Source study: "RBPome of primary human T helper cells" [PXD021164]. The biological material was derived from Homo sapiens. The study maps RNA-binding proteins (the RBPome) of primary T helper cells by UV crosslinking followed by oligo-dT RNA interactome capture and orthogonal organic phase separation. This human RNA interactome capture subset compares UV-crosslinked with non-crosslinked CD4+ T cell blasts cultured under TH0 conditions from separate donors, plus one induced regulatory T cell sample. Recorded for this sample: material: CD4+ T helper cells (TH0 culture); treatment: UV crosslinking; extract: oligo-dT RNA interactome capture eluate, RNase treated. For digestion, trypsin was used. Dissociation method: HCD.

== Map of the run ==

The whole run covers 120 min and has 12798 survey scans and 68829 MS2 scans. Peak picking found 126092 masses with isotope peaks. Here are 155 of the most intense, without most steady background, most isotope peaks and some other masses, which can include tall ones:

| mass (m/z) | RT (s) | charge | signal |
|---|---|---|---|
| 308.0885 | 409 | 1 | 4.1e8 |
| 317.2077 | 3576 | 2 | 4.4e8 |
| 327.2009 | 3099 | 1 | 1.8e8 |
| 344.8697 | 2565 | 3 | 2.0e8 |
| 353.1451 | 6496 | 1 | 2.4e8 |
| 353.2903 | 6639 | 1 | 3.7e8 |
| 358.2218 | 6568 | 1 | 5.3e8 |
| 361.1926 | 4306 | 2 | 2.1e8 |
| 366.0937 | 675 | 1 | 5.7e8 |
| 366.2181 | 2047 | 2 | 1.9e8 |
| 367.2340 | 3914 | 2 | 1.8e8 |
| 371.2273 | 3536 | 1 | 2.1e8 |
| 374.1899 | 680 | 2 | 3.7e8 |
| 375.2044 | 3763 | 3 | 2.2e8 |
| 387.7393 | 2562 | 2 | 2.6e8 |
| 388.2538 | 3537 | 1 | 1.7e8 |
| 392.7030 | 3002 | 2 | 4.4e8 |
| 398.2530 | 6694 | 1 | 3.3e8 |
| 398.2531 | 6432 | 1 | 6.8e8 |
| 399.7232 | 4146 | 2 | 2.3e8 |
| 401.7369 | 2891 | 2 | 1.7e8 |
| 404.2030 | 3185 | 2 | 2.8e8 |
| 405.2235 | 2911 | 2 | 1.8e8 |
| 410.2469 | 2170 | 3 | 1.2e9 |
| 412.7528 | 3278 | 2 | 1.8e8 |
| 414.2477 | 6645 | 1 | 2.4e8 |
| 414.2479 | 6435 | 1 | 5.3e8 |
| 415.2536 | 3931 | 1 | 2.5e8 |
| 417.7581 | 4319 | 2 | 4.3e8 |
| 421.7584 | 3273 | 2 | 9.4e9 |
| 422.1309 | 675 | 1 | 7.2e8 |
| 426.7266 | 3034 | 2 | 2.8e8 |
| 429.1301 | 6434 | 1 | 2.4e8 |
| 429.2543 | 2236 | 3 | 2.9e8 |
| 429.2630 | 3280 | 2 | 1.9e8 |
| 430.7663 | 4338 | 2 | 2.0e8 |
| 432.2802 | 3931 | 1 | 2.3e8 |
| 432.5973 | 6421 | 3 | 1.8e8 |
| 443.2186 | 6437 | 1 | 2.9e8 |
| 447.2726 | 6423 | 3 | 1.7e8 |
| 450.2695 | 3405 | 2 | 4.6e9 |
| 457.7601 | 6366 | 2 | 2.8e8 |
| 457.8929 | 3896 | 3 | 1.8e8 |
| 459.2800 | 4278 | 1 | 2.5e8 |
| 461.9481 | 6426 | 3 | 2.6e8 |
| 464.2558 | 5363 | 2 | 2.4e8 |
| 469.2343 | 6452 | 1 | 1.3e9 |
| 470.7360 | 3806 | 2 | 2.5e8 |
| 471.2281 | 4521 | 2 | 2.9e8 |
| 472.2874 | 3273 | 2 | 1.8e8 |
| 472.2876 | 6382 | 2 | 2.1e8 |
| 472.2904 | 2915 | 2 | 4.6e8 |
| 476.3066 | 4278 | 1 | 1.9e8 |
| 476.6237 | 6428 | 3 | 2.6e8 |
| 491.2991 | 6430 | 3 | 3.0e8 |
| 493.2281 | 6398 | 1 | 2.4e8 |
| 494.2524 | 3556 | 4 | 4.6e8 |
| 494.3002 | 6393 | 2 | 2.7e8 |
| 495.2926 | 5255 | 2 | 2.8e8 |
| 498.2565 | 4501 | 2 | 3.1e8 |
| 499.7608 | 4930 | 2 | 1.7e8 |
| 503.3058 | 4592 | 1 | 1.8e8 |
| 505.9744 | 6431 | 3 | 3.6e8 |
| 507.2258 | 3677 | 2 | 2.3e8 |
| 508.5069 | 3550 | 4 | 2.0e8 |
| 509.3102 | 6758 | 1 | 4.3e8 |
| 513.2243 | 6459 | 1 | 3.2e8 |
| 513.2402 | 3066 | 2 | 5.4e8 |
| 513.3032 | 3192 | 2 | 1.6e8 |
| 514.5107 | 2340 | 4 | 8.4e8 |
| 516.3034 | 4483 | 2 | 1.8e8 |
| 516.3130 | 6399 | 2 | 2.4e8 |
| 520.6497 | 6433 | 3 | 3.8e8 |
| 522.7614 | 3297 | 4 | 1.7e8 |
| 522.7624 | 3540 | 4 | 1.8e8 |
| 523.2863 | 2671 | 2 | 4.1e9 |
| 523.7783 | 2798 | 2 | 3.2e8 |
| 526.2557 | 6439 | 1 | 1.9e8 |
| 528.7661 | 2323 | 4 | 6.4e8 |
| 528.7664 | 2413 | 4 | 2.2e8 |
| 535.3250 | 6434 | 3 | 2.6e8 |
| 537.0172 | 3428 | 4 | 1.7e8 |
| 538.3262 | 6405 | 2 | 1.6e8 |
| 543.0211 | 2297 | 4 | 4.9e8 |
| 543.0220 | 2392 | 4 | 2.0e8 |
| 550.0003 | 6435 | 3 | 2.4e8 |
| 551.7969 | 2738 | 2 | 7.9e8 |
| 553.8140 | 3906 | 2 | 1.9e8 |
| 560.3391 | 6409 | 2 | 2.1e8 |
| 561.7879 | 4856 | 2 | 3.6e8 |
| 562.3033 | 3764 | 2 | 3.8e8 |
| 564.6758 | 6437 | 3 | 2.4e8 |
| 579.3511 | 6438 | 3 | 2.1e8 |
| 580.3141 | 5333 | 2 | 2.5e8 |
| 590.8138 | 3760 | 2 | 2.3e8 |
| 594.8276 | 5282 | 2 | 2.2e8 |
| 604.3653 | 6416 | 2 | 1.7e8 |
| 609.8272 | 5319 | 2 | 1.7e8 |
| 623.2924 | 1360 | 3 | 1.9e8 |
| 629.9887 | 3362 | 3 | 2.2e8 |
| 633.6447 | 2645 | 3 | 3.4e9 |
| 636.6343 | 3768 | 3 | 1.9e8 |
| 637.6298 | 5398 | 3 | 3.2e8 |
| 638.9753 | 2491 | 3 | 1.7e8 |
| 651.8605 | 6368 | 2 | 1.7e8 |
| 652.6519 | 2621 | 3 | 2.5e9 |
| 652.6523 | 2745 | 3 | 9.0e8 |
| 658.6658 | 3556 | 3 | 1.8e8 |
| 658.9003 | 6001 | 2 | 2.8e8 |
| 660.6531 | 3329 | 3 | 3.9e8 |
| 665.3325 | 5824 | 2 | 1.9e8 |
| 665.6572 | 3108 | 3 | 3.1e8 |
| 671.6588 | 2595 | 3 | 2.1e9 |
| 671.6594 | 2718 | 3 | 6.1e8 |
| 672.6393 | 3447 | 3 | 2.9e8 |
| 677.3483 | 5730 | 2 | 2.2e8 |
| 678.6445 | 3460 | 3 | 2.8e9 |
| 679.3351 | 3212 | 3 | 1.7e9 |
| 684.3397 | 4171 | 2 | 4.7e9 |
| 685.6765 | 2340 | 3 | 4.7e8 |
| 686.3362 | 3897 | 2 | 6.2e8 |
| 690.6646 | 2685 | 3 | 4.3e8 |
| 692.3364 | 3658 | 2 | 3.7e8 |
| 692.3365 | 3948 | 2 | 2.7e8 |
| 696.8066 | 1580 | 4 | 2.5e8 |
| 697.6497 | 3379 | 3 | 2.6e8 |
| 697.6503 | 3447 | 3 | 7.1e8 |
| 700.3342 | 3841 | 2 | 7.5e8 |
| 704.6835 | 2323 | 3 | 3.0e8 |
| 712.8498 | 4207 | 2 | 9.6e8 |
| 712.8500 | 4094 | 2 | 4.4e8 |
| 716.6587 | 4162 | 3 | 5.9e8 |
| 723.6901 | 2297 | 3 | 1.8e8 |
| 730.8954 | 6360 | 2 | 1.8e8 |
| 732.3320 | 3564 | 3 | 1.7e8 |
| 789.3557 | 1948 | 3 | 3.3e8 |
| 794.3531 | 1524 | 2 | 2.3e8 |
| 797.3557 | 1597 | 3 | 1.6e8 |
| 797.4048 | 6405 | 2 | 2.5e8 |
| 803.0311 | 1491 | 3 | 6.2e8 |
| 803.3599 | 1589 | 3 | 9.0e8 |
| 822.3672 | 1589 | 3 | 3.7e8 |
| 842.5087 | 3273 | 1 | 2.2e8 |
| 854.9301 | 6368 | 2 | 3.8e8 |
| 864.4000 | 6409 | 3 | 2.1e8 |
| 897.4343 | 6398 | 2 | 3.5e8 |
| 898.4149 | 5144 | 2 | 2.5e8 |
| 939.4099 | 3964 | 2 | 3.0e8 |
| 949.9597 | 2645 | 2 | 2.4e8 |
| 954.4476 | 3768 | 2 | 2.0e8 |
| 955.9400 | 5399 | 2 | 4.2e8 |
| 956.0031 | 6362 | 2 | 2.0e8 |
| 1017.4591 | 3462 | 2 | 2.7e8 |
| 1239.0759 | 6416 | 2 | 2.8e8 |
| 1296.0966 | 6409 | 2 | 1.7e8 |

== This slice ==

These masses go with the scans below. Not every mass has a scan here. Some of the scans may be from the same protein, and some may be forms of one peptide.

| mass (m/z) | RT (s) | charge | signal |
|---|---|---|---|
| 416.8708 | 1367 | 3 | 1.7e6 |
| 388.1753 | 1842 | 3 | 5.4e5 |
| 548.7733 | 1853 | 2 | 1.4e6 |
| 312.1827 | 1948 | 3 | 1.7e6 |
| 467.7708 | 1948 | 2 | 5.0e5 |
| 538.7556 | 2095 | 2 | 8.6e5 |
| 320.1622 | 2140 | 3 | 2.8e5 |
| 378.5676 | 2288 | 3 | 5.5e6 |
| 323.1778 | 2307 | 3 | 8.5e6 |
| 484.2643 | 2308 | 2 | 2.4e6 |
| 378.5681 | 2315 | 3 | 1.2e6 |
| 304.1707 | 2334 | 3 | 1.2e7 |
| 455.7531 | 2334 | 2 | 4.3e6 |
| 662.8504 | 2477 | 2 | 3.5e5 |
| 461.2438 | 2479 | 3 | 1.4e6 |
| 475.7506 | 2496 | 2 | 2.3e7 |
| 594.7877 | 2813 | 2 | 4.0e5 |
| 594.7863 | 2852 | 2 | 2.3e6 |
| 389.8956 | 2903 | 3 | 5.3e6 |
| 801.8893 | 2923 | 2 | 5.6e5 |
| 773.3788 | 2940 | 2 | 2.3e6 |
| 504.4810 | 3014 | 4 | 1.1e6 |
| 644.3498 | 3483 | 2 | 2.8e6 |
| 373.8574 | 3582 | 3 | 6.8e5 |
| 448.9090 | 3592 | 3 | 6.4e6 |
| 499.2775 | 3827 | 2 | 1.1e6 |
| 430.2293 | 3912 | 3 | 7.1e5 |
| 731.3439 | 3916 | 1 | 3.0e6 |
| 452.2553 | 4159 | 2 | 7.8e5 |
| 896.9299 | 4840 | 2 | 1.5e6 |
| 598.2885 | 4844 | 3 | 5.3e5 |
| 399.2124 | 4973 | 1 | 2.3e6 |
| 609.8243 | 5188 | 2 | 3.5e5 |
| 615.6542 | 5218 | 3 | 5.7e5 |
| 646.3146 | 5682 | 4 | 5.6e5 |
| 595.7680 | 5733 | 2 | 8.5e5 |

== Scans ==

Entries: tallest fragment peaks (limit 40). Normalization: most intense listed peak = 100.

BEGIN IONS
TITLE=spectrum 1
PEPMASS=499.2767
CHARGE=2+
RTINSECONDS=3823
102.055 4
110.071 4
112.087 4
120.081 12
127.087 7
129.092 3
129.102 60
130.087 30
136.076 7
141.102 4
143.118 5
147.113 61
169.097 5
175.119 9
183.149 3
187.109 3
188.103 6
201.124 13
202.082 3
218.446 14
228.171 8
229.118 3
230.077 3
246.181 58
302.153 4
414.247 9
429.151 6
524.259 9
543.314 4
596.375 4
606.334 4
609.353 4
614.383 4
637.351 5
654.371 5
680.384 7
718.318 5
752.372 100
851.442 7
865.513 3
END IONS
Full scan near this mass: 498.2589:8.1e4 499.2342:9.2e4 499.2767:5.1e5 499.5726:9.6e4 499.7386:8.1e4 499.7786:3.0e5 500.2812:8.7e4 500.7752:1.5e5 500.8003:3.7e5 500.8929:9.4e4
Proposed sequence: [+57.0215]-RFYLDVK (confidence 0.40); anything else (confidence 0.60)
Ion assignments: {"147.113": "y(1) +K", "246.181": "y(2) +V", "524.259": "b(3) +[+57.0215]-RFY", "637.351": "b(4) +L", "752.372": "b(5) +D", "851.442": "b(6) +V", "129.102": "y(1)-H2O", "130.087": "y(1)-NH3", "228.171": "y(2)-H2O", "609.353": "a(4)", "201.124": "internal LD-CO", "229.118": "internal LD", "112.087": "Imm-R-NH3", "120.081": "Imm-F", "136.076": "Imm-Y"}

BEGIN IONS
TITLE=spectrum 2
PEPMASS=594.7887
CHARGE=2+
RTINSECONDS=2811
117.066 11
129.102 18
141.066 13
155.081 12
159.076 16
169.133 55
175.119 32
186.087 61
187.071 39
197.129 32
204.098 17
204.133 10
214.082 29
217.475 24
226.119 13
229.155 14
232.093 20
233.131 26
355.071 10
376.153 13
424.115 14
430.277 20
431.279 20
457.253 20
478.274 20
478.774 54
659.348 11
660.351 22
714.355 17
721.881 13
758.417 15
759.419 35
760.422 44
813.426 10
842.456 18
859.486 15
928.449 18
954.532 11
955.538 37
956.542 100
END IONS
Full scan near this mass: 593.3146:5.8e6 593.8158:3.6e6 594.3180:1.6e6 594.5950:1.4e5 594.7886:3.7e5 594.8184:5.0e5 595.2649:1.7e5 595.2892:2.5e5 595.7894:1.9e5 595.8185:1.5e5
Proposed sequence: M[+15.9949]IDVAE[+57.0215]PGQR (confidence 0.40); anything else (confidence 0.60)
Ion assignments: {"175.119": "y(1) +R", "457.253": "y(4) +PGQ", "714.355": "y(6) +AE[+57.0215]", "813.426": "y(7) +V", "928.449": "y(8) +D", "376.153": "b(3) +M[+15.9949]ID", "197.129": "b(2)-CH4SO", "233.131": "a(2)"}

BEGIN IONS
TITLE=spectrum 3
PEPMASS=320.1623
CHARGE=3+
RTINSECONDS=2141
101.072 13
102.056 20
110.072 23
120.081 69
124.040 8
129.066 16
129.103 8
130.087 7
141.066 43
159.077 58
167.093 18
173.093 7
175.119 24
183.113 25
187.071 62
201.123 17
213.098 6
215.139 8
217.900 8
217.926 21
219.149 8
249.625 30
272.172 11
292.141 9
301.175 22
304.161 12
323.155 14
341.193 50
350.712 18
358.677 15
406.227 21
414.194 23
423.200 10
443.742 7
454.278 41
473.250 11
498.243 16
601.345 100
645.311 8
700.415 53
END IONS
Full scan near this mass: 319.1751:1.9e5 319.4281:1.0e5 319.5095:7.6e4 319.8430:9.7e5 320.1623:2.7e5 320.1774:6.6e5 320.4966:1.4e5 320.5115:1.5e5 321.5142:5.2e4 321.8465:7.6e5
Proposed sequence: LEAFH[+57.0215]ER (confidence 0.75); anything else (confidence 0.25)
Ion assignments: {"175.119": "y(1) +R", "304.161": "y(2) +E", "498.243": "y(3) +H[+57.0215]", "249.625": "y(3)^2", "645.311": "y(4) +F", "323.155": "y(4)^2", "358.677": "y(5)^2 +A", "423.200": "y(6)^2 +E", "414.194": "y(6)-H2O^2", "215.139": "a(2)", "102.056": "Imm-E", "110.072": "Imm-H", "120.081": "Imm-F"}

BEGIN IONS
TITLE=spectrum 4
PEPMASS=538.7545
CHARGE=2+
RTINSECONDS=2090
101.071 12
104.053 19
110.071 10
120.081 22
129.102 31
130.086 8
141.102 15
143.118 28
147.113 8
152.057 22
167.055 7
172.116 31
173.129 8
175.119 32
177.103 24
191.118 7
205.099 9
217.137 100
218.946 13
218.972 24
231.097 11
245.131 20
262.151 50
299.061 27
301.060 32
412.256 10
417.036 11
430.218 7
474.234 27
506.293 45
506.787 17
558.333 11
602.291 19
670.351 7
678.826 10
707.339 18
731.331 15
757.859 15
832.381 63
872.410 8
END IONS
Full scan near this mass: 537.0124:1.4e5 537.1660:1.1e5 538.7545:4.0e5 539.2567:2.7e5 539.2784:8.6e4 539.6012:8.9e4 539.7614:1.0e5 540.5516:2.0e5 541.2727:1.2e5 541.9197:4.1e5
Proposed sequence: MITEQPDSR (confidence 0.99)
Ion assignments: {"175.119": "y(1) +R", "262.151": "y(2) +S", "474.234": "y(4) +PD", "602.291": "y(5) +Q", "731.331": "y(6) +E", "832.381": "y(7) +T", "245.131": "b(2) +MI", "217.137": "a(2)", "231.097": "internal TE", "101.071": "Imm-Q", "104.053": "Imm-M"}

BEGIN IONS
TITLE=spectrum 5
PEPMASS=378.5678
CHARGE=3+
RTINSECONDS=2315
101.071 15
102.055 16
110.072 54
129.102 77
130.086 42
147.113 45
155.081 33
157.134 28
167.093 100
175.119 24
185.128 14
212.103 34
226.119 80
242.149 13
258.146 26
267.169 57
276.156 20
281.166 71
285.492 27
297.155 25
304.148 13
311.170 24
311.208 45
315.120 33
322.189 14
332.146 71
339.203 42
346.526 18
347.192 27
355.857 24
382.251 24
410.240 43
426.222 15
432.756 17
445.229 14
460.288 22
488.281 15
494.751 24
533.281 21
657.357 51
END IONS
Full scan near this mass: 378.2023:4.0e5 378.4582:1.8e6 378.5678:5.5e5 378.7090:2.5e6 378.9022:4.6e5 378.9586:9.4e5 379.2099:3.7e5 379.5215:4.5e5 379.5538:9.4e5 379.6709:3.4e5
Proposed sequence: IRPH[+57.0215]IATLR (confidence 0.40); anything else (confidence 0.60)
Ion assignments: {"175.119": "y(1) +R", "460.288": "y(4) +ATL", "432.756": "y(7)^2 +PH[+57.0215]I", "281.166": "b(4)^2", "110.072": "Imm-H"}

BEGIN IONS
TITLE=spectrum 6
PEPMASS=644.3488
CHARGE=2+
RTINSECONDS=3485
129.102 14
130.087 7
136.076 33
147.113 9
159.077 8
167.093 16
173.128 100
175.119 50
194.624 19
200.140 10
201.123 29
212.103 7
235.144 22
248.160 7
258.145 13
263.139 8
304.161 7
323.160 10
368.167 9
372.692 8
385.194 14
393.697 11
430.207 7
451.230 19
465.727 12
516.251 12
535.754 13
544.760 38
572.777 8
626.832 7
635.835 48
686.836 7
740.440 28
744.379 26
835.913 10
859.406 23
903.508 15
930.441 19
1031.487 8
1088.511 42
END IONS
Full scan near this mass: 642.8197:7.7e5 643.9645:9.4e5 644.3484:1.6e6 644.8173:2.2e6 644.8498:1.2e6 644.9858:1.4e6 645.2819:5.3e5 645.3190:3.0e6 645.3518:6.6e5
Proposed sequence: NNRYPNLQLR (confidence 0.90)
Ion assignments: {"175.119": "y(1) +R", "740.440": "y(6)", "903.508": "y(7) +Y", "385.194": "b(3) +NNR", "323.160": "b(5)^2 +YP", "368.167": "b(3)-NH3", "635.835": "parent-NH3^2", "136.076": "Imm-Y"}

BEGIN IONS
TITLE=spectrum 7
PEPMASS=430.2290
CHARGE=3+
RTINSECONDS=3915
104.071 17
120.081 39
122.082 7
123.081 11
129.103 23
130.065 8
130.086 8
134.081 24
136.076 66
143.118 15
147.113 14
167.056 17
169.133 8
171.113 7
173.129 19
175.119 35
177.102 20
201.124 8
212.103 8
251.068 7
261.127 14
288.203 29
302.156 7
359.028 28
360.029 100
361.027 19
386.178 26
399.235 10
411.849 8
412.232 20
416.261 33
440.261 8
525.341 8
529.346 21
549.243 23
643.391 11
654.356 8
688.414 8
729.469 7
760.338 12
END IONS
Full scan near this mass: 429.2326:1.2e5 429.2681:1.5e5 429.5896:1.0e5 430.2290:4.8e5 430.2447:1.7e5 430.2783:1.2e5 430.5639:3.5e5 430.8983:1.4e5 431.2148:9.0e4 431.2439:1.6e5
Proposed sequence: N[+0.9840]NRYPNLQLR (confidence 0.65); NN[+0.9840]RYPNLQLR (confidence 0.30)
Same sequence; the site is what is uncertain.
Ion assignments (first sequence): {"175.119": "y(1) +R", "288.203": "y(2) +L", "416.261": "y(3) +Q", "529.346": "y(4) +L", "643.391": "y(5) +N", "386.178": "b(3) +N[+0.9840]NR", "549.243": "b(4) +Y", "760.338": "b(6) +PN", "399.235": "y(3)-NH3", "136.076": "Imm-Y"}

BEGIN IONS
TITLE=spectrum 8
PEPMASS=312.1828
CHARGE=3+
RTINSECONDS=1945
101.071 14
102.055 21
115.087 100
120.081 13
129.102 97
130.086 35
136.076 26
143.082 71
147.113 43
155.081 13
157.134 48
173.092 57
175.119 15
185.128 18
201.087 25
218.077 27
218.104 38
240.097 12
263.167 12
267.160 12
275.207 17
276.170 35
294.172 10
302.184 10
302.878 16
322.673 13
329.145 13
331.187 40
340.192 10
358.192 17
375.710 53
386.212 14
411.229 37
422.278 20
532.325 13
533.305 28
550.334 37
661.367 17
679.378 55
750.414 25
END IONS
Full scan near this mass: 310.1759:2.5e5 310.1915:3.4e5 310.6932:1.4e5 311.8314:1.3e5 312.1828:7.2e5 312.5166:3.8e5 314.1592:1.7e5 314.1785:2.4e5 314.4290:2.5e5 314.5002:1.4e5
Proposed sequence: LAAEQFKK (confidence 0.99)
Ion assignments: {"147.113": "y(1) +K", "275.207": "y(2) +K", "422.278": "y(3) +F", "550.334": "y(4) +Q", "679.378": "y(5) +E", "340.192": "y(5)^2", "750.414": "y(6) +A", "375.710": "y(6)^2", "411.229": "y(7)^2 +A", "185.128": "b(2) +LA", "129.102": "y(1)-H2O", "130.086": "y(1)-NH3", "532.325": "y(4)-H2O", "533.305": "y(4)-NH3", "267.160": "y(4)-NH3^2", "661.367": "y(5)-H2O", "331.187": "y(5)-H2O^2", "157.134": "a(2)", "115.087": "internal AA-CO", "143.082": "internal AA", "173.092": "internal AE-CO", "201.087": "internal AE", "276.170": "internal FK", "329.145": "internal AEQ", "101.071": "Imm-Q", "102.055": "Imm-E", "120.081": "Imm-F"}

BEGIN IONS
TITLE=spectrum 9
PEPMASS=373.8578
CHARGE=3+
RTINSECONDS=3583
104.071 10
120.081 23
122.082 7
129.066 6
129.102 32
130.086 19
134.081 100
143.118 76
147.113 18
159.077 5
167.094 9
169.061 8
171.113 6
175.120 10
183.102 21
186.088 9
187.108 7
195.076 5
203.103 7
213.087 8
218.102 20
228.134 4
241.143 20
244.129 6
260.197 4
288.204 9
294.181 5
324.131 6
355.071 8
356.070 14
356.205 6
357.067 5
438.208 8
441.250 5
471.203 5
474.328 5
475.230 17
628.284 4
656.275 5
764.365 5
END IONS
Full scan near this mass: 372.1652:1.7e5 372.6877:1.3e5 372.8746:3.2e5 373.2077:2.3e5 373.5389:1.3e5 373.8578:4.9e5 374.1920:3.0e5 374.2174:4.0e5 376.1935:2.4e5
Proposed sequence: GIGQEH[+57.0215]FFK (confidence 0.60); GIGQE[+57.0215]HFFK (confidence 0.15); anything else (confidence 0.25)
Same sequence; the site is what is uncertain.
Ion assignments (first sequence): {"147.113": "y(1) +K", "294.181": "y(2) +F", "441.250": "y(3) +F", "764.365": "y(5) +EH[+57.0215]", "475.230": "y(7)^2 +GQ", "171.113": "b(2) +GI", "228.134": "b(3) +G", "129.102": "y(1)-H2O", "130.086": "y(1)-NH3", "438.208": "y(6)-NH3^2", "143.118": "a(2)", "120.081": "Imm-F"}

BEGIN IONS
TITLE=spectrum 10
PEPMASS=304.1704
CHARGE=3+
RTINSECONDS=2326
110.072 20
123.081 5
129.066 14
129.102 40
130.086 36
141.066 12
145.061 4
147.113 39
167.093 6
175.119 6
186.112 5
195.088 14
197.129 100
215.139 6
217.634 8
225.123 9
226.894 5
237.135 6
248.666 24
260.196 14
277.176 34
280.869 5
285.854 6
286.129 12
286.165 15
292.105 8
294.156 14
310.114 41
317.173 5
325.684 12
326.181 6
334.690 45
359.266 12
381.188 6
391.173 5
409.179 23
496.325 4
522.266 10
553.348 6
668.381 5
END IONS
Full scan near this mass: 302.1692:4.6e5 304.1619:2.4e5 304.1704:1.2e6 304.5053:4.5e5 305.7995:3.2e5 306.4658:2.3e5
Proposed sequence: ELDGHVLK (confidence 0.99)
Ion assignments: {"147.113": "y(1) +K", "260.196": "y(2) +L", "359.266": "y(3) +V", "496.325": "y(4) +H", "248.666": "y(4)^2", "553.348": "y(5) +G", "277.176": "y(5)^2", "334.690": "y(6)^2 +D", "129.102": "y(1)-H2O", "130.086": "y(1)-NH3", "325.684": "y(6)-H2O^2", "225.123": "b(2)-H2O", "215.139": "a(2)", "167.093": "internal GH-CO", "195.088": "internal GH", "237.135": "internal HV", "294.156": "internal GHV", "310.114": "internal DGH", "110.072": "Imm-H"}

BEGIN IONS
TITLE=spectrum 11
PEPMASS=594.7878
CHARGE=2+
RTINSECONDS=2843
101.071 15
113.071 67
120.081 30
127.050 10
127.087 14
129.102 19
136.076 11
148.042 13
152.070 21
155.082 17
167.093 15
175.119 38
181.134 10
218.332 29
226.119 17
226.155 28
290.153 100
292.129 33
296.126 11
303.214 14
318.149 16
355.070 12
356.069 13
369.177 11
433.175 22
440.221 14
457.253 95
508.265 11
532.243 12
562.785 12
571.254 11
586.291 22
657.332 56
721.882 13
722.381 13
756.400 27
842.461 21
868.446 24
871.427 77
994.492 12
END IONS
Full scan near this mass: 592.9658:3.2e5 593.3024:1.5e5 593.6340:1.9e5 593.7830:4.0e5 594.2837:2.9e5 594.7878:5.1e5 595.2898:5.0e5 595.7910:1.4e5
Proposed sequence: [+57.0215]-M[+15.9949]IDVAEPGQR (confidence 0.65); anything else (confidence 0.35)
Ion assignments: {"175.119": "y(1) +R", "457.253": "y(4) +PGQ", "586.291": "y(5) +E", "657.332": "y(6) +A", "756.400": "y(7) +V", "871.427": "y(8) +D", "318.149": "b(2) +[+57.0215]-M[+15.9949]I", "433.175": "b(3) +D", "532.243": "b(4) +V", "440.221": "y(4)-NH3", "369.177": "b(3)-CH4SO", "290.153": "a(2)", "562.785": "parent-CH4SO^2", "127.087": "internal PG-CO", "155.082": "internal PG", "101.071": "Imm-Q"}

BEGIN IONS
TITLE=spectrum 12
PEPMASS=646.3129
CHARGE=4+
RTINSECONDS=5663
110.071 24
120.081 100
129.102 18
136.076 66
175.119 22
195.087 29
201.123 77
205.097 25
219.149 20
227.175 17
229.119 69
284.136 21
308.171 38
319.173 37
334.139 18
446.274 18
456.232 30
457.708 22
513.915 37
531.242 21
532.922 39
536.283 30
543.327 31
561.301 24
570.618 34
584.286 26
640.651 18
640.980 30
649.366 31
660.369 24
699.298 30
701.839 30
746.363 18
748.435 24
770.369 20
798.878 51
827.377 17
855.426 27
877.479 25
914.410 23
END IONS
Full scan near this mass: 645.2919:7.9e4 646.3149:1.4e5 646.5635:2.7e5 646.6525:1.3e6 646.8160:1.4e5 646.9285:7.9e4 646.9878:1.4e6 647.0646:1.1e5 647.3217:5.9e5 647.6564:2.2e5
Proposed sequence: NLQLREIAGHIM[+15.9949]EFSQDQHGSR (confidence 0.85); anything else (confidence 0.15)
Ion assignments: {"175.119": "y(1) +R", "319.173": "y(3) +GS", "456.232": "y(4) +H", "584.286": "y(5) +Q", "827.377": "y(7) +QD", "914.410": "y(8) +S", "457.708": "y(8)^2", "531.242": "y(9)^2 +F", "284.136": "y(5)-NH3^2", "308.171": "internal GHI", "110.071": "Imm-H", "120.081": "Imm-F"}

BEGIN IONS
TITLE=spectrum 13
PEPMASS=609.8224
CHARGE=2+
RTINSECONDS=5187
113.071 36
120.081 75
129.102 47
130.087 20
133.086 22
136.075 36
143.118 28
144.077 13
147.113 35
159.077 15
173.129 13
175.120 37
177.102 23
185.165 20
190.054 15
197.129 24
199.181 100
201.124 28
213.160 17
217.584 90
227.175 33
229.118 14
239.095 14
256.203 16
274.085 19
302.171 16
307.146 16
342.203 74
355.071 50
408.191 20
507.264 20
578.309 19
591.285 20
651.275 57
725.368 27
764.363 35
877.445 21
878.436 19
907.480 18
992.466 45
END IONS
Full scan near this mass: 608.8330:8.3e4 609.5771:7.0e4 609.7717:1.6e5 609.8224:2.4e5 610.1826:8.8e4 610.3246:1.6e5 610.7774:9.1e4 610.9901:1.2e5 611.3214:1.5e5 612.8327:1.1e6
Proposed sequence: ILDILGE[+57.0215]TC[+57.0215]K (confidence 0.75); anything else (confidence 0.25)
Ion assignments: {"147.113": "y(1) +K", "307.146": "y(2) +C[+57.0215]", "408.191": "y(3) +T", "651.275": "y(5) +GE[+57.0215]", "764.363": "y(6) +L", "877.445": "y(7) +I", "992.466": "y(8) +D", "227.175": "b(2) +IL", "342.203": "b(3) +D", "129.102": "y(1)-H2O", "130.087": "y(1)-NH3", "199.181": "a(2)"}

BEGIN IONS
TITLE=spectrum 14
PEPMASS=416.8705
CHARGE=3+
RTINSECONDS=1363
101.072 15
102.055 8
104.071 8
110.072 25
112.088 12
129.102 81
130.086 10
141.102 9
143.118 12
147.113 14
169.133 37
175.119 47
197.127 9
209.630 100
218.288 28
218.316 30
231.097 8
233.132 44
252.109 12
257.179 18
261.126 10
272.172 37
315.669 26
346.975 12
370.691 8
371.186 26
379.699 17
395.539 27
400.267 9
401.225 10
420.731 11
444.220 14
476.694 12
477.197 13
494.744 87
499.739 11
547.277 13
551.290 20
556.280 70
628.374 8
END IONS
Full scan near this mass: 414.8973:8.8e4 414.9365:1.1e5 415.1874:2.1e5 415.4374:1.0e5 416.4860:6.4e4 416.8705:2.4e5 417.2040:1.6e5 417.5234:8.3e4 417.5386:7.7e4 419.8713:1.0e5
Proposed sequence: M[+15.9949]ITEQPDSRR (confidence 0.99)
Ion assignments: {"175.119": "y(1) +R", "209.630": "y(3)^2 +SR", "315.669": "y(5)^2 +PD", "379.699": "y(6)^2 +Q", "444.220": "y(7)^2 +E", "494.744": "y(8)^2 +T", "551.290": "y(9)^2 +I", "261.126": "b(2) +M[+15.9949]I", "401.225": "y(3)-NH3", "370.691": "y(6)-H2O^2", "371.186": "y(6)-NH3^2", "197.127": "b(2)-CH4SO", "233.132": "a(2)", "395.539": "parent-CH4SO^3", "231.097": "internal TE", "101.072": "Imm-Q", "102.055": "Imm-E", "112.088": "Imm-R-NH3"}

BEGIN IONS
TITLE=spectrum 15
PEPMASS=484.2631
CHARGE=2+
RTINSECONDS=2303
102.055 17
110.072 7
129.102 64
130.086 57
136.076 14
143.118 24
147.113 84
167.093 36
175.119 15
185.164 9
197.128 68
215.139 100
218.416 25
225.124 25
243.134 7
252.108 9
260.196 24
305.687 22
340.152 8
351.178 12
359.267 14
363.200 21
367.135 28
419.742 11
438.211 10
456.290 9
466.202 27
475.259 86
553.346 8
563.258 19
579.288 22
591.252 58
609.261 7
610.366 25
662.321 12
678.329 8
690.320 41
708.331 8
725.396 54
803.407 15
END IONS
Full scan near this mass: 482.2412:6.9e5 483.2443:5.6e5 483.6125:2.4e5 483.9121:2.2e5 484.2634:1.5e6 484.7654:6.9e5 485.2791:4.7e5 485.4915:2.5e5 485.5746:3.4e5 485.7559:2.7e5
Against scan 10, the neutral mass is about 57.02 Da heavier. Recurring here: that scan's y(1), y(2) and y(3). Shifted by that mass, divided by the ion's charge: scan 10's y(4) to 553.346, y(5) to 610.366, y(5)^2 to 305.687, y(6)^2 to 363.200.
Proposed sequence: ELDGH[+57.0215]VLK (confidence 0.75); anything else (confidence 0.25)
Ion assignments: {"147.113": "y(1) +K", "260.196": "y(2) +L", "359.267": "y(3) +V", "553.346": "y(4) +H[+57.0215]", "610.366": "y(5) +G", "305.687": "y(5)^2", "725.396": "y(6) +D", "363.200": "y(6)^2", "419.742": "y(7)^2 +L", "243.134": "b(2) +EL", "609.261": "b(5) +DGH[+57.0215]", "708.331": "b(6) +V", "129.102": "y(1)-H2O", "130.086": "y(1)-NH3", "225.124": "b(2)-H2O", "340.152": "b(3)-H2O", "591.252": "b(5)-H2O", "690.320": "b(6)-H2O", "803.407": "b(7)-H2O", "102.055": "a(1)", "215.139": "a(2)", "475.259": "parent-H2O^2", "252.108": "internal GH[+57.0215]", "351.178": "internal GH[+57.0215]V", "367.135": "internal DGH[+57.0215]", "466.202": "internal DGH[+57.0215]V", "110.072": "Imm-H"}

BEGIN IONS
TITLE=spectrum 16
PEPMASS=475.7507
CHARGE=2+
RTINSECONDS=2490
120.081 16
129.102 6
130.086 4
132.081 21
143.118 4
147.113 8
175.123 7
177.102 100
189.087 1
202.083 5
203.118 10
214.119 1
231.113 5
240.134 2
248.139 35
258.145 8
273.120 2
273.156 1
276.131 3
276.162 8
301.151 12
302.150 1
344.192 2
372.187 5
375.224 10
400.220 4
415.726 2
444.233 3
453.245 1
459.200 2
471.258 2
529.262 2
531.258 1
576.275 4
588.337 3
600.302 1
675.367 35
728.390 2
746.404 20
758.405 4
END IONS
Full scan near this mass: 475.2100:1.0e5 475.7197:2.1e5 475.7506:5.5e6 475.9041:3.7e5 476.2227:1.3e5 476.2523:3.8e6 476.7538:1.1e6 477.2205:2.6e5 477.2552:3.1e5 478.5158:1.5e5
Proposed sequence: [+57.0215]-FASNVVEK (confidence 0.90)
Ion assignments: {"147.113": "y(1) +K", "375.224": "y(3) +VE", "588.337": "y(5) +NV", "675.367": "y(6) +S", "746.404": "y(7) +A", "276.131": "b(2) +[+57.0215]-FA", "576.275": "b(5) +SNV", "129.102": "y(1)-H2O", "130.086": "y(1)-NH3", "258.145": "y(2)-H2O", "728.390": "y(7)-H2O", "459.200": "b(4)-H2O", "177.102": "a(1)", "248.139": "a(2)", "202.083": "internal SN", "214.119": "internal NV", "273.120": "internal ASN", "301.151": "internal SNV", "372.187": "internal ASNV", "400.220": "internal SNVV", "120.081": "Imm-F"}

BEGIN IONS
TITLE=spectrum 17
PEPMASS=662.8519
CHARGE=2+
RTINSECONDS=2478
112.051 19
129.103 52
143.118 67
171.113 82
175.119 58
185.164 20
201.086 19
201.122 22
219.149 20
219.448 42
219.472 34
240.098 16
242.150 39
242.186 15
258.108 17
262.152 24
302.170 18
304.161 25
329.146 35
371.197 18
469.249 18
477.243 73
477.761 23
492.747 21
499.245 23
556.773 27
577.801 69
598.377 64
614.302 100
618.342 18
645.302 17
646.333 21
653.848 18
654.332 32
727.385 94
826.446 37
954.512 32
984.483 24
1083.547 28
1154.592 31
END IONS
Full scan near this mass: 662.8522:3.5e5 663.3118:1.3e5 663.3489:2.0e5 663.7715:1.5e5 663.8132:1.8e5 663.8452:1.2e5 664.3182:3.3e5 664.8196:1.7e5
Proposed sequence: AVAEQVLHSQSR (confidence 0.99)
Ion assignments: {"175.119": "y(1) +R", "262.152": "y(2) +S", "477.243": "y(4) +SQ", "614.302": "y(5) +H", "727.385": "y(6) +L", "826.446": "y(7) +V", "954.512": "y(8) +Q", "477.761": "y(8)^2", "1083.547": "y(9) +E", "1154.592": "y(10) +A", "577.801": "y(10)^2", "171.113": "b(2) +AV", "242.150": "b(3) +A", "371.197": "b(4) +E", "499.245": "b(5) +Q", "469.249": "y(8)-NH3^2", "143.118": "a(2)", "653.848": "parent-H2O^2", "654.332": "parent-NH3^2", "201.086": "internal AE", "240.098": "internal EQ-H2O", "258.108": "internal EQ", "329.146": "internal AEQ"}

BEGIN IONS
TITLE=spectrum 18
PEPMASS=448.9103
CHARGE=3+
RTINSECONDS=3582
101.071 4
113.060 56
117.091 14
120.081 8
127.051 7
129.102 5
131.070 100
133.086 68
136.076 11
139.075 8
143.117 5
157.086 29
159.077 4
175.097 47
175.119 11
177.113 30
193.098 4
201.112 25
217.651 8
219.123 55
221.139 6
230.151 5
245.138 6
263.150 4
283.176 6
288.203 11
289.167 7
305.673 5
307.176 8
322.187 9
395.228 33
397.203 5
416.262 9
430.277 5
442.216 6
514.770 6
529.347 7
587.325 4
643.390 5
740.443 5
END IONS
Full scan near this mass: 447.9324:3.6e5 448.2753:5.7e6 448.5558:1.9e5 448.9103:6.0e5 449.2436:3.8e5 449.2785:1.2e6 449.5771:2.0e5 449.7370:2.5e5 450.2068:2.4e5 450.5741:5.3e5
Proposed sequence: [+57.0215]-NNRYPNLQLR (confidence 0.30); anything else (confidence 0.70)
Ion assignments: {"175.119": "y(1) +R", "288.203": "y(2) +L", "416.262": "y(3) +Q", "529.347": "y(4) +L", "643.390": "y(5) +N", "740.443": "y(6) +P", "587.325": "y(9)^2 +NRY", "442.216": "b(3) +[+57.0215]-NNR", "101.071": "Imm-Q", "136.076": "Imm-Y"}

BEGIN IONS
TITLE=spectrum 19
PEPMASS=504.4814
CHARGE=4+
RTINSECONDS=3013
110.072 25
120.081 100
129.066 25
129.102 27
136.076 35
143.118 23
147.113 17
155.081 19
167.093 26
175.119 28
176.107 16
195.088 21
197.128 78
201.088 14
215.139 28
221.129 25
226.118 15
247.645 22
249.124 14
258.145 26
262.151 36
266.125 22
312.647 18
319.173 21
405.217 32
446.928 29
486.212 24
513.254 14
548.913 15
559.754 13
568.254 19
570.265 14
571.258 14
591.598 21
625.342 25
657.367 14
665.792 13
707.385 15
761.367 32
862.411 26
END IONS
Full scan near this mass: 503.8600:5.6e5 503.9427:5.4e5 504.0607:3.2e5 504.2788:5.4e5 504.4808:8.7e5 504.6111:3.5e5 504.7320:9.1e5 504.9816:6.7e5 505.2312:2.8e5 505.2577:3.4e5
Proposed sequence: EIAGHIM[+15.9949]EFSQDQH[+57.0215]GSR (confidence 0.85); anything else (confidence 0.15)
Ion assignments: {"175.119": "y(1) +R", "262.151": "y(2) +S", "319.173": "y(3) +G", "513.254": "y(4) +H[+57.0215]", "559.754": "y(9)^2", "548.913": "y(13)^3", "591.598": "y(15)^3 +AG", "312.647": "y(5)-NH3^2", "215.139": "a(2)", "266.125": "internal AGH", "110.072": "Imm-H", "120.081": "Imm-F"}

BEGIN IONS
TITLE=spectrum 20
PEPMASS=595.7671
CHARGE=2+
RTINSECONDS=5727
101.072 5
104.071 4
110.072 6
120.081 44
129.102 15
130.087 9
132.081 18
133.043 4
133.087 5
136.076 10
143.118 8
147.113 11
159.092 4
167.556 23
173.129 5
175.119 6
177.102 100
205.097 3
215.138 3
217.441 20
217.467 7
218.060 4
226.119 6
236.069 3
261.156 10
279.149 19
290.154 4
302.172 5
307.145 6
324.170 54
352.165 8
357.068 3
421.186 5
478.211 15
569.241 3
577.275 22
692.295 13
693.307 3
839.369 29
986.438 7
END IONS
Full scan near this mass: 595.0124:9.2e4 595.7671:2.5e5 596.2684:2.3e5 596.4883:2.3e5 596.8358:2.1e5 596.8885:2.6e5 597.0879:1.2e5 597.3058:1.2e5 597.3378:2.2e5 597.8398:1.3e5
Proposed sequence: [+57.0215]-FFFDVGC[+57.0215]NK (confidence 0.85); anything else (confidence 0.15)
Ion assignments: {"147.113": "y(1) +K", "261.156": "y(2) +N", "421.186": "y(3) +C[+57.0215]", "478.211": "y(4) +G", "577.275": "y(5) +V", "839.369": "y(7) +FD", "986.438": "y(8) +F", "205.097": "b(1) +[+57.0215]-F", "352.165": "b(2) +F", "129.102": "y(1)-H2O", "130.087": "y(1)-NH3", "177.102": "a(1)", "324.170": "a(2)", "218.060": "internal GC[+57.0215]", "120.081": "Imm-F", "133.043": "Imm-C(cam)"}

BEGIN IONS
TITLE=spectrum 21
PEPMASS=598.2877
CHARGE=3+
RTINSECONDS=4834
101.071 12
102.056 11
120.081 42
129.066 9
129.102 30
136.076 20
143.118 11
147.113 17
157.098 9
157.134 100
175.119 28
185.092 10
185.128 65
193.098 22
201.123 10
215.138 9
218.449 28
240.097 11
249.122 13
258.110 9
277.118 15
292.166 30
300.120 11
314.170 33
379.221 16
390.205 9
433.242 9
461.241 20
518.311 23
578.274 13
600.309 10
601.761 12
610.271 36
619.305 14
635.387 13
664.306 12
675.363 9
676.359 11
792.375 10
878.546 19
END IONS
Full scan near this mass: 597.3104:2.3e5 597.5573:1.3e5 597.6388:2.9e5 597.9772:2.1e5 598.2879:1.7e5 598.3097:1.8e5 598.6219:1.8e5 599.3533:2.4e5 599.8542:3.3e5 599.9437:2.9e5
Proposed sequence: ALEFIPSDQQNEM[+15.9949]VR (confidence 0.99)
Ion assignments: {"175.119": "y(1) +R", "664.306": "y(5)", "792.375": "y(6) +Q", "610.271": "y(10)^2", "185.128": "b(2) +AL", "314.170": "b(3) +E", "461.241": "b(4) +F", "600.309": "y(5)-CH4SO", "578.274": "y(10)-CH4SO^2", "601.761": "y(10)-NH3^2", "157.134": "a(2)", "433.242": "a(4)", "157.098": "internal PS-CO", "185.092": "internal PS", "249.122": "internal EF-CO", "277.118": "internal EF", "300.120": "internal PSD", "390.205": "internal LEF", "101.071": "Imm-Q", "102.056": "Imm-E", "120.081": "Imm-F"}

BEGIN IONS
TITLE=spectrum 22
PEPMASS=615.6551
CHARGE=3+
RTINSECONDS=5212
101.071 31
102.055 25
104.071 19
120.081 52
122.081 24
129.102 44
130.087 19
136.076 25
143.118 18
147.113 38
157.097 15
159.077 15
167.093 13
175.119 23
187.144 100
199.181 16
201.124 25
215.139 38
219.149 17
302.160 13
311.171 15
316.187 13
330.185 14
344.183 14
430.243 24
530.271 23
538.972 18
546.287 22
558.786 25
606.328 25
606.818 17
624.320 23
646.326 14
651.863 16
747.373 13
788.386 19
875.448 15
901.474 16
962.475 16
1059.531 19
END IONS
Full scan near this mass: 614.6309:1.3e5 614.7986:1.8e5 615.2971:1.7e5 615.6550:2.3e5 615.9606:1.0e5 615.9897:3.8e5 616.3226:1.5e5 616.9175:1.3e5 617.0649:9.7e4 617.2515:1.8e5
Proposed sequence: TITLEVEPSDTIE[+57.0215]NVK (confidence 0.70); anything else (confidence 0.30)
Ion assignments: {"147.113": "y(1) +K", "546.287": "y(4) +E[+57.0215]NV", "875.448": "y(7) +DTI", "962.475": "y(8) +S", "1059.531": "y(9) +P", "530.271": "y(9)^2", "215.139": "b(2) +TI", "316.187": "b(3) +T", "129.102": "y(1)-H2O", "130.087": "y(1)-NH3", "187.144": "a(2)", "344.183": "internal TLE", "102.055": "Imm-E"}

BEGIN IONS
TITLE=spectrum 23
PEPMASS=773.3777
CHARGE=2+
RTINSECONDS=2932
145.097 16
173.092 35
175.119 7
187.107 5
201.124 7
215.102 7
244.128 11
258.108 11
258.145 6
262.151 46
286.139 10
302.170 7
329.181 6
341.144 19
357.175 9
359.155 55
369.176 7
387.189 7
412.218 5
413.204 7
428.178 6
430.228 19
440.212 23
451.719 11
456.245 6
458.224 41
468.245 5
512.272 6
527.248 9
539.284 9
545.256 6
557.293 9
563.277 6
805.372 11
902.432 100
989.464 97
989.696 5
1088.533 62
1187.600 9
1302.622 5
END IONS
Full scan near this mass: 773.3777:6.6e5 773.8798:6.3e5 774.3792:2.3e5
Proposed sequence: TAADVVSPGANSVDSR (confidence 0.99)
Ion assignments: {"175.119": "y(1) +R", "262.151": "y(2) +S", "563.277": "y(5) +SVD", "805.372": "y(8) +GAN", "902.432": "y(9) +P", "451.719": "y(9)^2", "989.464": "y(10) +S", "1088.533": "y(11) +V", "1187.600": "y(12) +V", "1302.622": "y(13) +D", "173.092": "b(2) +TA", "244.128": "b(3) +A", "359.155": "b(4) +D", "458.224": "b(5) +V", "557.293": "b(6) +V", "341.144": "b(4)-H2O", "440.212": "b(5)-H2O", "539.284": "b(6)-H2O", "145.097": "a(2)", "430.228": "a(5)", "187.107": "internal VS", "215.102": "internal DV", "258.108": "internal AAD", "286.139": "internal ADV", "357.175": "internal AADV"}

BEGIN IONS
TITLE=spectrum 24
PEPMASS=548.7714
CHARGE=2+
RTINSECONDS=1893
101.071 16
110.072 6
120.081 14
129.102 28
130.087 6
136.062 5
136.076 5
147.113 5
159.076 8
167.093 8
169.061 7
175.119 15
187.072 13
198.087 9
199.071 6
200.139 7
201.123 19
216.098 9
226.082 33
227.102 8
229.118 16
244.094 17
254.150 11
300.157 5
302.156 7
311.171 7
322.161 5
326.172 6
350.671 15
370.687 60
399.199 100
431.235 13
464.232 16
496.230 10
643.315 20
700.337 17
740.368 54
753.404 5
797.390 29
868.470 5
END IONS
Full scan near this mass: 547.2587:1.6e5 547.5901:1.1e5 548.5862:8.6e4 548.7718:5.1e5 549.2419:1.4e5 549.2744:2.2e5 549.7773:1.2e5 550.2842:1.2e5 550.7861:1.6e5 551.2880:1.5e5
Proposed sequence: [+57.0215]-EGIPPDQQR (confidence 0.40); E[+57.0215]GIPPDQQR (confidence 0.30); anything else (confidence 0.30)
Same sequence; the site is what is uncertain.
Ion assignments (first sequence): {"175.119": "y(1) +R", "431.235": "y(3) +QQ", "643.315": "y(5) +PD", "322.161": "y(5)^2", "740.368": "y(6) +P", "370.687": "y(6)^2", "187.072": "b(1) +[+57.0215]-E", "244.094": "b(2) +G", "226.082": "b(2)-H2O", "159.076": "a(1)", "216.098": "a(2)", "101.071": "Imm-Q"}

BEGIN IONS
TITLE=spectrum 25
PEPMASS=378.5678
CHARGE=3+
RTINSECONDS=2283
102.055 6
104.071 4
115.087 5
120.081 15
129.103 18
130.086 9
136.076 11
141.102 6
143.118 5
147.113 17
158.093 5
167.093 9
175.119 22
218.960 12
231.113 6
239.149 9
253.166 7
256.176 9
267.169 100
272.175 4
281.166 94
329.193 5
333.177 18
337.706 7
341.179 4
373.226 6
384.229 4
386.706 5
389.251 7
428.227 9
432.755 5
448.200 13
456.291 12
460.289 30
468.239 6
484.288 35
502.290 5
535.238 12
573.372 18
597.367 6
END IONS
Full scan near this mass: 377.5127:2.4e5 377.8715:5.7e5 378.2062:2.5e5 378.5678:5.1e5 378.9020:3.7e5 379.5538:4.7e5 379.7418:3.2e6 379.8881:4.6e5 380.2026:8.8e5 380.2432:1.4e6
Proposed sequence: IRPH[+57.0215]IATLR (confidence 0.90)
Ion assignments: {"175.119": "y(1) +R", "389.251": "y(3) +TL", "460.289": "y(4) +A", "573.372": "y(5) +I", "384.229": "y(6)^2 +H[+57.0215]", "432.755": "y(7)^2 +P", "281.166": "b(4)^2", "337.706": "b(5)^2 +I", "373.226": "b(6)^2 +A", "158.093": "y(1)-NH3", "502.290": "y(8)-NH3^2", "253.166": "b(2)-NH3", "329.193": "b(5)-NH3^2"}

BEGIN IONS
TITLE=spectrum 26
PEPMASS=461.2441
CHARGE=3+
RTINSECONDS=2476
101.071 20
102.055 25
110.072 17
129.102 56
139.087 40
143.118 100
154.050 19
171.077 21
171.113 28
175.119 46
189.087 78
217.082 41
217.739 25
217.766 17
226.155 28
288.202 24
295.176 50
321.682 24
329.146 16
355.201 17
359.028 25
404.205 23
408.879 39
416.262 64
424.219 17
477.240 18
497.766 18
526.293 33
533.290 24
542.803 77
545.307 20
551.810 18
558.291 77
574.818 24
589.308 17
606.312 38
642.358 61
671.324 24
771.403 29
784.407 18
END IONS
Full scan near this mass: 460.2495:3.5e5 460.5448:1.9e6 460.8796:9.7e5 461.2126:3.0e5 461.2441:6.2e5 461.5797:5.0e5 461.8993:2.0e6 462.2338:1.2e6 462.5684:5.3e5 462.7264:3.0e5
Proposed sequence: AVAEQVLH[+57.0215]SQSR (confidence 0.40); anything else (confidence 0.60)
Ion assignments: {"175.119": "y(1) +R", "477.240": "y(4) +SQS", "671.324": "y(5) +H[+57.0215]", "784.407": "y(6) +L", "606.312": "y(10)^2", "171.113": "b(2) +AV", "143.118": "a(2)", "329.146": "internal AEQ", "101.071": "Imm-Q", "102.055": "Imm-E", "110.072": "Imm-H"}

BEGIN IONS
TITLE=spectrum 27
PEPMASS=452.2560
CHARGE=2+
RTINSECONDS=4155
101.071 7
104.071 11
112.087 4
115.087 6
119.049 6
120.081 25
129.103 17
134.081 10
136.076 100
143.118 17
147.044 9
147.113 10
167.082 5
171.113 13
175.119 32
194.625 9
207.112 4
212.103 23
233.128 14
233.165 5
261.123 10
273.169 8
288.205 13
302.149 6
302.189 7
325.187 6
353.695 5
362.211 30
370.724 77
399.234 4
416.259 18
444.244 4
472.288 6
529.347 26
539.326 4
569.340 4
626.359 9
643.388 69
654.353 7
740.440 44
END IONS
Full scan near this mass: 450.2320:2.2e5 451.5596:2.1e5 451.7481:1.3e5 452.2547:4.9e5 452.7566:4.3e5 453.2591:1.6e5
Proposed sequence: YPNLQLR (confidence 0.99)
Ion assignments: {"175.119": "y(1) +R", "288.205": "y(2) +L", "416.259": "y(3) +Q", "529.347": "y(4) +L", "643.388": "y(5) +N", "740.440": "y(6) +P", "370.724": "y(6)^2", "261.123": "b(2) +YP", "399.234": "y(3)-NH3", "626.359": "y(5)-NH3", "362.211": "y(6)-NH3^2", "233.128": "a(2)", "212.103": "internal PN", "325.187": "internal PNL", "101.071": "Imm-Q", "112.087": "Imm-R-NH3", "136.076": "Imm-Y"}

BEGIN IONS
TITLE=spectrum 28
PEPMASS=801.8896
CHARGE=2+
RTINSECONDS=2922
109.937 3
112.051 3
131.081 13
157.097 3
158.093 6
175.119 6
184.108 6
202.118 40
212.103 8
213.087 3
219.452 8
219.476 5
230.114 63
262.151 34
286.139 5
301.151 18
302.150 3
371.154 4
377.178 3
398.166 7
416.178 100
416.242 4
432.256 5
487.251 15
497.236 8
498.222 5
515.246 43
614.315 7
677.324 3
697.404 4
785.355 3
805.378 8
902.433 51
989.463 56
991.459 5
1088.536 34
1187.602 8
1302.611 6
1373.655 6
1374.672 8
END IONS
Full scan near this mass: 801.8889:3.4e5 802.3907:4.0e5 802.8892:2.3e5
Against scan 23, the neutral mass is about 57.02 Da heavier. The peaks in common include scan 23's y(1), y(2), y(8), y(9), y(10), y(11) and y(12). Shifted by that mass: scan 23's b(2) to 230.114, b(3) to 301.151, b(4) to 416.178, b(5) to 515.246, b(6) to 614.315.
Proposed sequence: [+57.0215]-TAADVVSPGANSVDSR (confidence 0.65); anything else (confidence 0.35)
Ion assignments: {"175.119": "y(1) +R", "262.151": "y(2) +S", "377.178": "y(3) +D", "677.324": "y(6) +NSV", "805.378": "y(8) +GA", "902.433": "y(9) +P", "989.463": "y(10) +S", "1088.536": "y(11) +V", "1187.602": "y(12) +V", "1373.655": "y(14) +AD", "230.114": "b(2) +[+57.0215]-TA", "301.151": "b(3) +A", "416.178": "b(4) +D", "515.246": "b(5) +V", "614.315": "b(6) +V", "158.093": "y(1)-NH3", "212.103": "b(2)-H2O", "398.166": "b(4)-H2O", "497.236": "b(5)-H2O", "131.081": "a(1)", "202.118": "a(2)", "487.251": "a(5)", "286.139": "internal ADV"}

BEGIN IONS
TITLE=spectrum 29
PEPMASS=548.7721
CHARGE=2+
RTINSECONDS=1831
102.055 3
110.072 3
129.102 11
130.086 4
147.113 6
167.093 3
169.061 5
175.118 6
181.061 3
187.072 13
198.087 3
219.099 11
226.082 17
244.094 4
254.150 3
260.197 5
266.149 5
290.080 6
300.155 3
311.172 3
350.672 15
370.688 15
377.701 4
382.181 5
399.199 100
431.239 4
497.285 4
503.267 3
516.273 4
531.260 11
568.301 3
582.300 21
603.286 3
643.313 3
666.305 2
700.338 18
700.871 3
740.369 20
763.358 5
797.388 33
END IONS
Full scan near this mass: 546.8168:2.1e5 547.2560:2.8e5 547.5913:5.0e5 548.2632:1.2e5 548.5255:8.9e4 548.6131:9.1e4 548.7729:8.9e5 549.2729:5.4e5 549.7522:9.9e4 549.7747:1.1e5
Proposed sequence: EGIPPD[+57.0215]QQR (confidence 0.75); anything else (confidence 0.25)
Ion assignments: {"175.118": "y(1) +R", "431.239": "y(3) +QQ", "603.286": "y(4) +D[+57.0215]", "700.338": "y(5) +P", "350.672": "y(5)^2", "797.388": "y(6) +P", "399.199": "y(6)^2", "187.072": "b(2) +EG", "300.155": "b(3) +I", "666.305": "b(6) +PPD[+57.0215]", "169.061": "b(2)-H2O", "102.055": "a(1)"}

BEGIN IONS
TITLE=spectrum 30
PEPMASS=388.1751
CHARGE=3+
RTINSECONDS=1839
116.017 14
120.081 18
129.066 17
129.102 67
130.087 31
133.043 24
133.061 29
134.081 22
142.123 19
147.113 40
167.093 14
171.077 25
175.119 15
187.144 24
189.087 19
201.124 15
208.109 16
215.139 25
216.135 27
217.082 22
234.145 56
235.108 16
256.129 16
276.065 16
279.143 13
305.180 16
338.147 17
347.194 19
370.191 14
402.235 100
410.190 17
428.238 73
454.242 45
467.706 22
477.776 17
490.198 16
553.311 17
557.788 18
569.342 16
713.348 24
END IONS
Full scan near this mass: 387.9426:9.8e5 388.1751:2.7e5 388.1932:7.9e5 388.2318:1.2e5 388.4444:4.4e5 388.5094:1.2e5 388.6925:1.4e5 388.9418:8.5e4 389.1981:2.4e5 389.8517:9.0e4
Proposed sequence: VEDFDH[+57.0215]TSR (confidence 0.35); anything else (confidence 0.65)
Ion assignments: {"175.119": "y(1) +R", "279.143": "y(4)^2 +H[+57.0215]TS", "410.190": "y(6)^2 +FD", "467.706": "y(7)^2 +D", "201.124": "a(2)", "120.081": "Imm-F"}

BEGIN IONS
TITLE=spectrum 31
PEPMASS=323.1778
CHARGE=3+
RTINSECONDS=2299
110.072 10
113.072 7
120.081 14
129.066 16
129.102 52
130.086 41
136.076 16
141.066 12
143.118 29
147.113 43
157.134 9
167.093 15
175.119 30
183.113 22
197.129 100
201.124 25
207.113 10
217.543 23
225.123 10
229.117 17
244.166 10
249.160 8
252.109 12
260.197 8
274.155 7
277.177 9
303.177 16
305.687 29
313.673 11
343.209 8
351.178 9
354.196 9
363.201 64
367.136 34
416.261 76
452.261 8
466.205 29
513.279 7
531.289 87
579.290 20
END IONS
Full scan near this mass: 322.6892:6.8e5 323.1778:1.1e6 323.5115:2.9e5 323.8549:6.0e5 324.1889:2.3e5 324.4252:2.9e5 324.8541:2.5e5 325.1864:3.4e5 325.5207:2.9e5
Relative to scan 10, the neutral mass is about 57.02 Da heavier. Recurring here: that scan's y(1) and y(2). Moved by the same mass, divided by the ion's charge: that scan's y(4)^2 to 277.177, y(5)^2 to 305.687, y(6)^2 to 363.201.
Proposed sequence: ELDGH[+57.0215]VLK (confidence 0.70); anything else (confidence 0.30)
Ion assignments: {"147.113": "y(1) +K", "260.197": "y(2) +L", "277.177": "y(4)^2 +H[+57.0215]V", "305.687": "y(5)^2 +G", "363.201": "y(6)^2 +D", "129.102": "y(1)-H2O", "130.086": "y(1)-NH3", "354.196": "y(6)-H2O^2", "225.123": "b(2)-H2O", "351.178": "internal GH[+57.0215]V", "367.136": "internal DGH[+57.0215]", "466.205": "internal DGH[+57.0215]V", "110.072": "Imm-H"}

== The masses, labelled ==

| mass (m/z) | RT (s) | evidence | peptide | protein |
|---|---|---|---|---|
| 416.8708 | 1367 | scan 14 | M[+15.9949]ITEQPDSRR | TIAL1 |
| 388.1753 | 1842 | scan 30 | VEDFDH[+57.0215]TSR (only a guess) | OTUD4, if the peptide is right |
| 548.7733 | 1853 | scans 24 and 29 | EGIPPD[+57.0215]QQR (uncertain) | RPS27A (or a close relative), if the peptide is right |
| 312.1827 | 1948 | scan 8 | LAAEQFKK | AKAP8 |
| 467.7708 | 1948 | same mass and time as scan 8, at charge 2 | LAAEQFKK | AKAP8 |
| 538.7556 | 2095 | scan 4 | MITEQPDSR | TIAL1 |
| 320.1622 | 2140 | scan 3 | LEAFH[+57.0215]ER (uncertain) | SAFB2, if the peptide is right |
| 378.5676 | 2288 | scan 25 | IRPH[+57.0215]IATLR | PUM1 |
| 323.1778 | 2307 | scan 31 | ELDGH[+57.0215]VLK (uncertain) | PUM1 (or a close relative), if the peptide is right |
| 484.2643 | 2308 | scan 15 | ELDGH[+57.0215]VLK (uncertain) | PUM1 (or a close relative), if the peptide is right |
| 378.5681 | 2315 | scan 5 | IRPH[+57.0215]IATLR (only a guess) | PUM1, if the peptide is right |
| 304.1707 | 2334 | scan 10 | ELDGHVLK | PUM1 (or a close relative) |
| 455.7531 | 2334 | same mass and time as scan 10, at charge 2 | ELDGHVLK | PUM1 (or a close relative) |
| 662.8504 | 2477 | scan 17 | AVAEQVLHSQSR | OTUD4 |
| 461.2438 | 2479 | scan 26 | AVAEQVLH[+57.0215]SQSR (only a guess) | OTUD4, if the peptide is right |
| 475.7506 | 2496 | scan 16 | [+57.0215]-FASNVVEK | PUM1 (or a close relative) |
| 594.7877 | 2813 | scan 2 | M[+15.9949]IDVAE[+57.0215]PGQR (only a guess) | PUM1, if the peptide is right |
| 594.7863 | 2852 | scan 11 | [+57.0215]-M[+15.9949]IDVAEPGQR (uncertain) | PUM1, if the peptide is right |
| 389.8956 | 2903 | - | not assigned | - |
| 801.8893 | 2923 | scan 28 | [+57.0215]-TAADVVSPGANSVDSR (uncertain) | OTUD4, if the peptide is right |
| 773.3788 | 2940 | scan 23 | TAADVVSPGANSVDSR | OTUD4 |
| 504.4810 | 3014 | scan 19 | EIAGHIM[+15.9949]EFSQDQH[+57.0215]GSR | PUM1 |
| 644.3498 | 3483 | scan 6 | NNRYPNLQLR | PUM1 |
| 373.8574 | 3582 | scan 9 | GIGQEH[+57.0215]FFK (uncertain) | AKAP8, if the peptide is right |
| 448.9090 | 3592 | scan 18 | [+57.0215]-NNRYPNLQLR (only a guess) | PUM1, if the peptide is right |
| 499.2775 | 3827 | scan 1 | [+57.0215]-RFYLDVK (only a guess) | PURB (or a close relative), if the peptide is right |
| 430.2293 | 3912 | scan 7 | N[+0.9840]NRYPNLQLR (site uncertain) | PUM1 |
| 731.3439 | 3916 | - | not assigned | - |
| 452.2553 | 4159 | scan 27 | YPNLQLR | PUM1 |
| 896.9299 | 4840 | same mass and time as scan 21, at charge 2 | ALEFIPSDQQNEM[+15.9949]VR | PUM1 |
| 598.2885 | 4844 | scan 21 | ALEFIPSDQQNEM[+15.9949]VR | PUM1 |
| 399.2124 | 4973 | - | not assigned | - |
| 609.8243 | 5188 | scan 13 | ILDILGE[+57.0215]TC[+57.0215]K (uncertain) | SAFB2 (or a close relative), if the peptide is right |
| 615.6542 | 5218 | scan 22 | TITLEVEPSDTIE[+57.0215]NVK (uncertain) | RPS27A (or a close relative), if the peptide is right |
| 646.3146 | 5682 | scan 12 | NLQLREIAGHIM[+15.9949]EFSQDQHGSR | PUM1 |
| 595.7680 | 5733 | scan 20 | [+57.0215]-FFFDVGC[+57.0215]NK | PURB |

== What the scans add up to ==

- Scans 4 and 14: 2 peptides of Isoform 2 of Nucleolysin TIAR (TIAL1, Q01085-2). These scans cover residues 40-49 of its 392 residues.
- Scans 6, 7, 10, 12, 16, 19, 21, 25 and 27: 8 peptides of Pumilio homolog 1 (PUM1, Q14671). These scans cover residues 838-864, 941-963, 1077-1084 and 1144-1152 of its 1186 residues. 2 of the peptides could also come from a close relative. Scans 2, 5, 11, 15, 18 and 31 may belong here too.
- Scans 17 and 23: 2 peptides of OTU domain-containing protein 4 (OTUD4, Q01804). These scans cover residues 49-60 and 1000-1015 of its 1114 residues. Scans 26, 28 and 30 may belong here too.